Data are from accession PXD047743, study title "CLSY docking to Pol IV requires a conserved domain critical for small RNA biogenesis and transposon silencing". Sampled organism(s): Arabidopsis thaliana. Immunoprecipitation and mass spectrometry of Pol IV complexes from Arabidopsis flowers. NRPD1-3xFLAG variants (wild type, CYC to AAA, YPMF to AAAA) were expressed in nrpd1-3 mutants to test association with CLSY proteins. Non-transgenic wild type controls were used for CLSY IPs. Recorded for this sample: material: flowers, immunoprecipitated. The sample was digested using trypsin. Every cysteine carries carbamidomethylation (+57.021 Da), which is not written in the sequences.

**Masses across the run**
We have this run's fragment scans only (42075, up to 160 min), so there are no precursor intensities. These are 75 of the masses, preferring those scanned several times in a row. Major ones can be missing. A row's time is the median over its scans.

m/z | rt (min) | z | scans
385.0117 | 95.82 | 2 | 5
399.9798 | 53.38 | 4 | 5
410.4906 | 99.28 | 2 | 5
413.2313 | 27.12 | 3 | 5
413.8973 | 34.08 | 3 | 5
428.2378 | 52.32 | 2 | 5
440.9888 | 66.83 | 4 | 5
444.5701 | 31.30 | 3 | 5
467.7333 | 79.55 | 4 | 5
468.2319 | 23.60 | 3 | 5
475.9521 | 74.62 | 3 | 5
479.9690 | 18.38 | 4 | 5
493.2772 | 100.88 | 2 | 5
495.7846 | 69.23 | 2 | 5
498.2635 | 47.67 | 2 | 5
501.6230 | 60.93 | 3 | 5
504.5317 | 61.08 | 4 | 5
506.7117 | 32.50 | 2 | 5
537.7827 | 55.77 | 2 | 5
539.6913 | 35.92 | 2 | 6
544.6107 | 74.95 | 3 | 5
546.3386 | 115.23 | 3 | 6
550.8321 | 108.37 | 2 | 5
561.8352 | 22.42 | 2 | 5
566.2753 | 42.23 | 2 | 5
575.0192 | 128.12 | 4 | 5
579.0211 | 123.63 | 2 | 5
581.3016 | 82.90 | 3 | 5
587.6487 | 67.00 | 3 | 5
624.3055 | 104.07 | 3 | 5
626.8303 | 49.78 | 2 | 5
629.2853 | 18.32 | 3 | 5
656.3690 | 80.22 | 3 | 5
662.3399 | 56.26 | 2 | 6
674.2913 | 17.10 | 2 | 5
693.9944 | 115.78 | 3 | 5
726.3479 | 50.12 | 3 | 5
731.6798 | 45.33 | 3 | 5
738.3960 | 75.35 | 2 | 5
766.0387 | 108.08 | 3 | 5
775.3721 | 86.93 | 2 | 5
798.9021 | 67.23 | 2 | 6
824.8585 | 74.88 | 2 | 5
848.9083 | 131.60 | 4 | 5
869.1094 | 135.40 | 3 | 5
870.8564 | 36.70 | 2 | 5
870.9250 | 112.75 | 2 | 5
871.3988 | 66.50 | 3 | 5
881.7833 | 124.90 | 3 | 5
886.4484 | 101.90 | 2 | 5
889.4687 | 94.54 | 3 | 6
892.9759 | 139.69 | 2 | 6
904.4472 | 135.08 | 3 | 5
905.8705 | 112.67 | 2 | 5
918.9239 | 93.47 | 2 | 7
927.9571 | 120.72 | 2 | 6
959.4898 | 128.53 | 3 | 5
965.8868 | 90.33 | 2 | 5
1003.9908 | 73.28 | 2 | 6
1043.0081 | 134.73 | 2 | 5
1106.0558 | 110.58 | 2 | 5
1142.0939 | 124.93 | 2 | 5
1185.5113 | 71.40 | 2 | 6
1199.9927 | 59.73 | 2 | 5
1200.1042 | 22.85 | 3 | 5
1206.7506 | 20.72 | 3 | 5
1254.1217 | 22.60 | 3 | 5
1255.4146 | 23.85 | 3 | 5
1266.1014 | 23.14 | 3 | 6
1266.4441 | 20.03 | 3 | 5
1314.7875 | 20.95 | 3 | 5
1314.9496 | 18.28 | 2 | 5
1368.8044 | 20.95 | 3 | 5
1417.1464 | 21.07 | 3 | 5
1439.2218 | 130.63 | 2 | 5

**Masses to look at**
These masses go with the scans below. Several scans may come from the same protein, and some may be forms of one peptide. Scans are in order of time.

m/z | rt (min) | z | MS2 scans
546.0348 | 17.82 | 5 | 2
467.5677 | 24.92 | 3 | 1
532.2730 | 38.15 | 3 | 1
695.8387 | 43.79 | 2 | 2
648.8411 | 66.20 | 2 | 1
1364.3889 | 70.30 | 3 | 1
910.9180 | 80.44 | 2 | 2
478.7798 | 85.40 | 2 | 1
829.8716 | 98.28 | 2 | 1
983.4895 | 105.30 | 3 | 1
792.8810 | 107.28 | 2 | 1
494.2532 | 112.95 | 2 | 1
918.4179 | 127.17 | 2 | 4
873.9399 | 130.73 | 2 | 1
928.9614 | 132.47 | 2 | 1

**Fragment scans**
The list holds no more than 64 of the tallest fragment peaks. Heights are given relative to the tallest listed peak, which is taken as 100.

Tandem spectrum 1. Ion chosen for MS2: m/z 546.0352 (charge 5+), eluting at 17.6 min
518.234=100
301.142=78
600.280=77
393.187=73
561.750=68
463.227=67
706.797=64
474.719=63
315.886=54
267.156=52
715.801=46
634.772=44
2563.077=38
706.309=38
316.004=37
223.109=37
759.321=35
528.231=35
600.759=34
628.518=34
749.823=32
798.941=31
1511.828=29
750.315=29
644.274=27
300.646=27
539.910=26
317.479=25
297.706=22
Annotated peaks: 463.227 (y5), 600.280 (y6), 300.646 (y6++), 393.187 (y8++), 474.719 (y9++), 518.234 (y10++), 561.750 (y11++), 528.231 (b10++), 715.801 (b15++), 759.321 (b16++), 223.109 (y5-H2O++), 634.772 (b13-H2O++), 706.797 (b15-H2O++), 750.315 (b16-H2O++)
Suggested sequence: SGQ[+0.9840]SSRGEQHGSSSGSSSSYGQHGSGSR (uncertain); SGQSSRGEQ[+0.9840]HGSSSGSSSSYGQHGSGSR (outside chance)
Too few site-determining ions to place the modification firmly.
From: Hornerin (HRNR, Q86YZ3, Homo sapiens), a common contaminant

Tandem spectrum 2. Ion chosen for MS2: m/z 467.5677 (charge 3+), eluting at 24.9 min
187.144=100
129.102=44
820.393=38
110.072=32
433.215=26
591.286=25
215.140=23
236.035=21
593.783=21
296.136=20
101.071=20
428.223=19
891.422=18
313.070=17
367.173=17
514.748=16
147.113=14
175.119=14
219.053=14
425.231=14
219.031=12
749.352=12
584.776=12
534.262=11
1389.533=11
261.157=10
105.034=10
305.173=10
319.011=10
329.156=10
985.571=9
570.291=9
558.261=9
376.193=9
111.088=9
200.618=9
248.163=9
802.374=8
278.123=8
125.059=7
Annotated peaks: 175.119 (y1), 376.193 (y3), 433.215 (y4), 534.262 (y5), 591.286 (y6), 749.352 (y8), 820.393 (y9), 891.422 (y10), 514.748 (y11++), 558.261 (y12++), 593.783 (y13++), 215.140 (b2), 802.374 (y9-H2O), 584.776 (y13-H2O++), 187.144 (a2), 278.123 (internal-ASH-H2O), 296.136 (internal-ASH), 367.173 (internal-ASHA), 110.072 (immonium H)
Suggested sequence: TLASHAASAGTGSNR (secure)
From: Mediator of RNA polymerase II transcription subunit 16 (MED16, F4JGZ1)

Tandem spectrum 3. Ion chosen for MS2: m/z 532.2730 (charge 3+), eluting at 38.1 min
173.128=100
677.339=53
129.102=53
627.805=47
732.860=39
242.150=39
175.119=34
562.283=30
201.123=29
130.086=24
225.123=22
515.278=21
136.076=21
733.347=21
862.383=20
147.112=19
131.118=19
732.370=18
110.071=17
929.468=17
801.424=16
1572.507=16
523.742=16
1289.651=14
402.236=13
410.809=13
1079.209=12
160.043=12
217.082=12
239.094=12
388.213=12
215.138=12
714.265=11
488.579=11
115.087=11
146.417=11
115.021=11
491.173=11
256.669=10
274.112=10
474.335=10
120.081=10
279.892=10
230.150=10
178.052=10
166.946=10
Annotated peaks: 147.112 (y1), 402.236 (y4), 801.424 (y7), 929.468 (y8), 562.283 (y10++), 627.805 (y11++), 677.339 (y12++), 242.150 (b2), 129.102 (y1-H2O), 130.086 (y1-NH3), 201.123 (y2-NH3), 732.370 (y13-H2O++), 732.860 (y13-NH3++), 225.123 (b2-NH3), 110.071 (immonium H)
Suggested sequence: LQVMGHQENRPSAK (probable)
From: Putative mitochondrial carrier protein (F14F8_20, Q9LFW2)

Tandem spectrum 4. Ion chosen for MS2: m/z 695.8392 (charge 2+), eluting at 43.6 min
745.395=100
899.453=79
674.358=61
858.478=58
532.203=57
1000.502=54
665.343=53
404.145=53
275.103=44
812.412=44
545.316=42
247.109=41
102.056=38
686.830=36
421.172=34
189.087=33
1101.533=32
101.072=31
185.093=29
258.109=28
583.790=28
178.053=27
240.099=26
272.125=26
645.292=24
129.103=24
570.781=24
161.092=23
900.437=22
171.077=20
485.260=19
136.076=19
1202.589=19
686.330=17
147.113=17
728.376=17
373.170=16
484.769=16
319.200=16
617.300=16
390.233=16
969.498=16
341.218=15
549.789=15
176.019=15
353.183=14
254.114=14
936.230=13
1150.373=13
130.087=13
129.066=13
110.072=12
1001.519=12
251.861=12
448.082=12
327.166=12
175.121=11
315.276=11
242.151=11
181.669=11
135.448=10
Annotated peaks: 147.113 (y1), 319.200 (y3), 390.233 (y4), 665.343 (y7), 812.412 (y8), 899.453 (y9), 1000.502 (y10), 1101.533 (y11), 1202.589 (y12), 189.087 (b2), 129.103 (y1-H2O), 130.087 (y1-NH3), 171.077 (b2-H2O), 272.125 (b3-H2O), 373.170 (b4-H2O), 161.092 (a2), 686.830 (prec-H2O++)
Suggested sequence: TSTTTSFSTSATAK (secure)
From: 3-ketoacyl-CoA synthase 10 (FDH, Q570B4)

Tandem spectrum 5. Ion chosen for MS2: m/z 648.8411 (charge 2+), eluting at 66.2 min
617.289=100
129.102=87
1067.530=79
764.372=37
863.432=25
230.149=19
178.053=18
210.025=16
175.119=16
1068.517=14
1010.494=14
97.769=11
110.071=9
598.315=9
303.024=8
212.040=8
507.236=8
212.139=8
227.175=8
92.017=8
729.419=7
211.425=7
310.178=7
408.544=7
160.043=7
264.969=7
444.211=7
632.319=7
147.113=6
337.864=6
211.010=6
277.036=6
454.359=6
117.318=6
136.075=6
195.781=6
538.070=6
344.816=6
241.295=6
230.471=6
Annotated peaks: 175.119 (y1), 507.236 (y4), 764.372 (y7), 863.432 (y8), 1067.530 (y10), 598.315 (y11++), 230.149 (b2), 212.139 (b2-H2O)
Suggested sequence: TKGFVSAVSNMR (secure)
From: 1-acyl-sn-glycerol-3-phosphate acyltransferase 2 (LPAT2, Q8LG50)

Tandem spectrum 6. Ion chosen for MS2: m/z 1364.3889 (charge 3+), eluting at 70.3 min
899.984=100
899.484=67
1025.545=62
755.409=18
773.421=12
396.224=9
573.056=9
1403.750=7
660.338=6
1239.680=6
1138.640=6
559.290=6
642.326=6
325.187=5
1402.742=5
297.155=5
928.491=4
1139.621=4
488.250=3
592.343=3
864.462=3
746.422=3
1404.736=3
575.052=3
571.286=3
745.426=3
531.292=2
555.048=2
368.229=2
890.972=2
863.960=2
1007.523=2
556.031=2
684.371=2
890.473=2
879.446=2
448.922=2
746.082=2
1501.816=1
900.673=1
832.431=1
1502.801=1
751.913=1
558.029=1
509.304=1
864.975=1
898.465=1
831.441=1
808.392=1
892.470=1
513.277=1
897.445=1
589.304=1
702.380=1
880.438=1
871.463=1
Annotated peaks: none
Suggested sequence: no peptide assigned

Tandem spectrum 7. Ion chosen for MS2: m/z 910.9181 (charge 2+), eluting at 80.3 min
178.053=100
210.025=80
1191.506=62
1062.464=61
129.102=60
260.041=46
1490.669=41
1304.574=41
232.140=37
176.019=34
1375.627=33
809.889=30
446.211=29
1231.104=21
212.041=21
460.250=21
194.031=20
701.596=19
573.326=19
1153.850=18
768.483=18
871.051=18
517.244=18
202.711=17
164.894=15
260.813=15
Annotated peaks: 232.140 (y2), 460.250 (y4), 1062.464 (y10), 1191.506 (y11), 1304.574 (y12), 1375.627 (y13), 1490.669 (y14), 809.889 (y15++), 446.211 (b4), 517.244 (b5)
Suggested sequence: AMKDAIEGMNGQDLDGR (secure)
From: Glycine-rich RNA-binding protein 7 (RBG7, Q03250)

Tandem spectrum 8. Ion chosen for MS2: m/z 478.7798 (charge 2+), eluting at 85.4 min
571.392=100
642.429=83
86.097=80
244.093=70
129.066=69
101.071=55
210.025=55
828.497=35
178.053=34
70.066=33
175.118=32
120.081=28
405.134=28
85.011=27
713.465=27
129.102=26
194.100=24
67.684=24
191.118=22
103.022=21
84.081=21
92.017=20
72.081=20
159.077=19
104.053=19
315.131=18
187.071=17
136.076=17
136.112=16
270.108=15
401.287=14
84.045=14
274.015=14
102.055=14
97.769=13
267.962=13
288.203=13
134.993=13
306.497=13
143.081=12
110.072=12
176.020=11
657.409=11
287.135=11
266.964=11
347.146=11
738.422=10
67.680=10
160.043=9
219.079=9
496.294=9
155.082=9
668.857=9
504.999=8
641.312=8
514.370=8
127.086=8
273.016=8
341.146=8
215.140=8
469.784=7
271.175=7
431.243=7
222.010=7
Annotated peaks: 175.118 (y1), 288.203 (y2), 401.287 (y3), 514.370 (y4), 571.392 (y5), 642.429 (y6), 713.465 (y7), 828.497 (y8), 129.066 (b2), 244.093 (b3), 315.131 (b4), 271.175 (y2-NH3), 101.071 (a2), 287.135 (a4), 143.081 (internal-AA), 159.077 (internal-AD-CO), 187.071 (internal-AD), 86.097 (immonium L/I)
Suggested sequence: GADAAGLLLR (secure)
From: Mediator of RNA polymerase II transcription subunit 16 (MED16, F4JGZ1)

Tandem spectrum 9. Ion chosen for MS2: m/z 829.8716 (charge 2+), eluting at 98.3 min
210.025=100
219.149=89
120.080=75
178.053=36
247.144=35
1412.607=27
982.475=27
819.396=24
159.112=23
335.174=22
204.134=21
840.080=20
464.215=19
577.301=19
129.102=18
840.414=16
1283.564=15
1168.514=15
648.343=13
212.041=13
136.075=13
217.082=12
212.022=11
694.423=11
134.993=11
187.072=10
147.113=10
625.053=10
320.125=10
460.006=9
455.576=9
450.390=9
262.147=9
Annotated peaks: 147.113 (y1), 204.134 (y2), 335.174 (y3), 464.215 (y4), 577.301 (y5), 648.343 (y6), 819.396 (y8), 982.475 (y9), 1168.514 (y11), 1283.564 (y12), 1412.607 (y13), 247.144 (b2), 129.102 (y1-H2O), 219.149 (a2), 187.072 (internal-GE), 120.080 (immonium F), 136.075 (immonium Y)
Suggested sequence: FVEDGEYGNALEMGK (secure)
From: Sugar transport protein 1 (STP1, P23586)

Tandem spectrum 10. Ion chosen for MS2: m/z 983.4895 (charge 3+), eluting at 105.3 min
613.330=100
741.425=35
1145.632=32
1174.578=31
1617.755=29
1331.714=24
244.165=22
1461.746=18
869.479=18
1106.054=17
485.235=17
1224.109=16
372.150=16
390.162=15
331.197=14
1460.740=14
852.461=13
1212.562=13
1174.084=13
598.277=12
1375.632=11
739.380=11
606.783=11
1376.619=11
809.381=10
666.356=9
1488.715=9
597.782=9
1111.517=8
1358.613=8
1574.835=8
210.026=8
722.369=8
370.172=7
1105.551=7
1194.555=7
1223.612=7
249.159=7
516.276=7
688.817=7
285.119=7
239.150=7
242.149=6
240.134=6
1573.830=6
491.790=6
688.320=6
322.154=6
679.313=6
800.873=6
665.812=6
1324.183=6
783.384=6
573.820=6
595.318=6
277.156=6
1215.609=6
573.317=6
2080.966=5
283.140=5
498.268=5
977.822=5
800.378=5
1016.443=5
Annotated peaks: none
Suggested sequence: no reliable match

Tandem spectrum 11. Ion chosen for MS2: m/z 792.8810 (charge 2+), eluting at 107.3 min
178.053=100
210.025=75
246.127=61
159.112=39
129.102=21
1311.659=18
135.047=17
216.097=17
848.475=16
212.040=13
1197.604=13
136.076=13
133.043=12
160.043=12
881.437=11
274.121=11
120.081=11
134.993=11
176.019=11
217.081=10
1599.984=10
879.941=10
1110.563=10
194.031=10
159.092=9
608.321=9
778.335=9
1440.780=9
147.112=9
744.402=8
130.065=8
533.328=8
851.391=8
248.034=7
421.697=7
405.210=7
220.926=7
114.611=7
Annotated peaks: 147.112 (y1), 533.328 (y5), 848.475 (y8), 1110.563 (y10), 1197.604 (y11), 1311.659 (y12), 274.121 (b2), 129.102 (y1-H2O), 133.043 (a1), 246.127 (a2), 120.081 (immonium F)
Suggested sequence: CINSDFDTVTATLK (probable)
From: ABC transporter G family member 12 (ABCG12, Q9C8K2) (or a close relative)

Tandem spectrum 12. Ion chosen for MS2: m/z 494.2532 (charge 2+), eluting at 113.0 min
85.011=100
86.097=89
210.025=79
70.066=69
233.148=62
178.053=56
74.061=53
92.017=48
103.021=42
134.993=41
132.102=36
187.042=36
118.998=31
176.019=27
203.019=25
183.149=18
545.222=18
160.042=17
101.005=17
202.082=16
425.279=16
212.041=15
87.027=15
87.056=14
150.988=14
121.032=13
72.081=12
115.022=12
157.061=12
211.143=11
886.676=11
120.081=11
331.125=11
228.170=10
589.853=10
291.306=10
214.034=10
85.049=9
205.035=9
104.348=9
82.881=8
Annotated peaks: 132.102 (y1), 233.148 (y2), 202.082 (b2), 331.125 (b3), 545.222 (b5), 425.279 (y4-H2O), 87.056 (a1), 70.066 (immonium P), 72.081 (immonium V), 74.061 (immonium T), 86.097 (immonium L/I)
Suggested sequence: NSEVDPLTL (secure)
From: hypothetical protein (AT9943_LOCUS13141, A0A7G2EPX3)

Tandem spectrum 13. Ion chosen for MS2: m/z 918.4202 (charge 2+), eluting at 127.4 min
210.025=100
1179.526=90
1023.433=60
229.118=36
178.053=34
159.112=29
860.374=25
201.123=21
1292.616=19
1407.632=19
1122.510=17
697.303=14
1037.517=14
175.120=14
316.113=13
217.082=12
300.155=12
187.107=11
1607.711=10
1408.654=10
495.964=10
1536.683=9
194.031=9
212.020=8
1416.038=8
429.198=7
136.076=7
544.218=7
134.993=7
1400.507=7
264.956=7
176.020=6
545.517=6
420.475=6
Annotated peaks: 175.120 (y1), 1292.616 (y11), 1407.632 (y12), 1536.683 (y13), 1607.711 (y14), 229.118 (b2), 300.155 (b3), 429.198 (b4), 544.218 (b5), 201.123 (a2), 316.113 (internal-AED)
Suggested sequence: EVAEDHSSNVQGRHDR (probable)
From: Uncharacterized protein (AXX17_At1g67330, A0A178W9K2)

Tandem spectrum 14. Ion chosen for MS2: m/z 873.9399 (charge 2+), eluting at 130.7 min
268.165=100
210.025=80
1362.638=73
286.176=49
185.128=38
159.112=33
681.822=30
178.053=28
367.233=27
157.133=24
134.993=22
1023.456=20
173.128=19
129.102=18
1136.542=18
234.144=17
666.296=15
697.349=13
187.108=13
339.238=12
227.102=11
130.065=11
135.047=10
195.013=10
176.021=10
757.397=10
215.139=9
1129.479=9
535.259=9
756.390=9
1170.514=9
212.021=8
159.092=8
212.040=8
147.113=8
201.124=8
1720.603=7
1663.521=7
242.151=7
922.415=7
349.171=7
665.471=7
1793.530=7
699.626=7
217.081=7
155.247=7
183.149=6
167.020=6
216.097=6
Annotated peaks: 147.113 (y1), 234.144 (y2), 349.171 (y3), 666.296 (y5), 922.415 (y7), 1023.456 (y8), 1136.542 (y9), 1362.638 (y11), 681.822 (y11++), 185.128 (b2), 286.176 (b3), 129.102 (y1-H2O), 268.165 (b3-H2O), 367.233 (b4-H2O), 157.133 (a2), 173.128 (internal-TV-CO), 201.124 (internal-TV), 215.139 (internal-LT), 227.102 (internal-PE), 697.349 (internal-PELTQQ), 159.092 (immonium W)
Suggested sequence: ALTVPELTQQMWDSK (secure)
From: Tubulin beta-6 chain (TUBB6, P29514)

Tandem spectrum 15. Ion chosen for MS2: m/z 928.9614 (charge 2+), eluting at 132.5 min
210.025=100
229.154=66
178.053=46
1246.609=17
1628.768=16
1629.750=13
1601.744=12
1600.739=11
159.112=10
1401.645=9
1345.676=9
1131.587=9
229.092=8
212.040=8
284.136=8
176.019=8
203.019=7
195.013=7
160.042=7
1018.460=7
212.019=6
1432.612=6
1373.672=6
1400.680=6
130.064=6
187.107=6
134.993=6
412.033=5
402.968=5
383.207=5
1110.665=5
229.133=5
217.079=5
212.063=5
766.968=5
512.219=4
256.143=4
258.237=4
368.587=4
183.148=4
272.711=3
Annotated peaks: 229.154 (y2), 1131.587 (y9), 1246.609 (y10), 1345.676 (y11), 229.092 (b2), 512.219 (b4), 1432.612 (b11), 1628.768 (b13), 212.063 (b2-NH3), 383.207 (internal-PWV)
Suggested sequence: NNPWVDCINRYPVPL (probable)
From: 3-ketoacyl-CoA synthase 10 (FDH, Q570B4)

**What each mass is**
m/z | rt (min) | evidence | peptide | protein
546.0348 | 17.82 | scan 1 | SGQ[+0.9840]SSRGEQHGSSSGSSSSYGQHGSGSR (site uncertain) | HRNR of Homo sapiens, a contaminant
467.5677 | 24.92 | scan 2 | TLASHAASAGTGSNR | MED16
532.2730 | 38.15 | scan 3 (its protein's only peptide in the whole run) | LQVMGHQENRPSAK | Putative mitochondrial carrier protein (Q9LFW2) (rests on one peptide)
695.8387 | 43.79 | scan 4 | TSTTTSFSTSATAK | FDH
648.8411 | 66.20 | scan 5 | TKGFVSAVSNMR | LPAT2
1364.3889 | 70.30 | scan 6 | unassigned | -
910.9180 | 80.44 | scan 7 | AMKDAIEGMNGQDLDGR | RBG7
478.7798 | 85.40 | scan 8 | GADAAGLLLR | MED16
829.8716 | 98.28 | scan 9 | FVEDGEYGNALEMGK | STP1
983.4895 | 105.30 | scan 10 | unassigned | -
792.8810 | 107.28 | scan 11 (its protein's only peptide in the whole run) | CINSDFDTVTATLK | ABCG12 (or a close relative) (rests on one peptide)
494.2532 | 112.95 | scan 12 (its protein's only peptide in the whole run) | NSEVDPLTL | hypothetical protein (A0A7G2EPX3) (rests on one peptide)
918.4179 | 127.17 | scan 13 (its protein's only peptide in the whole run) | EVAEDHSSNVQGRHDR | Uncharacterized protein (A0A178W9K2) (rests on one peptide)
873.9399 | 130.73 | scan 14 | ALTVPELTQQMWDSK | TUBB6
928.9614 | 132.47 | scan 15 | NNPWVDCINRYPVPL | FDH

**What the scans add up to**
- Scans 2 and 8: 2 peptides of Mediator of RNA polymerase II transcription subunit 16 (MED16, F4JGZ1). These scans cover residues 832-846 and 1111-1120 of its 1278 residues.
- Scans 4 and 15: 2 peptides of 3-ketoacyl-CoA synthase 10 (FDH, Q570B4). These scans cover residues 408-421 and 536-550 of its 550 residues.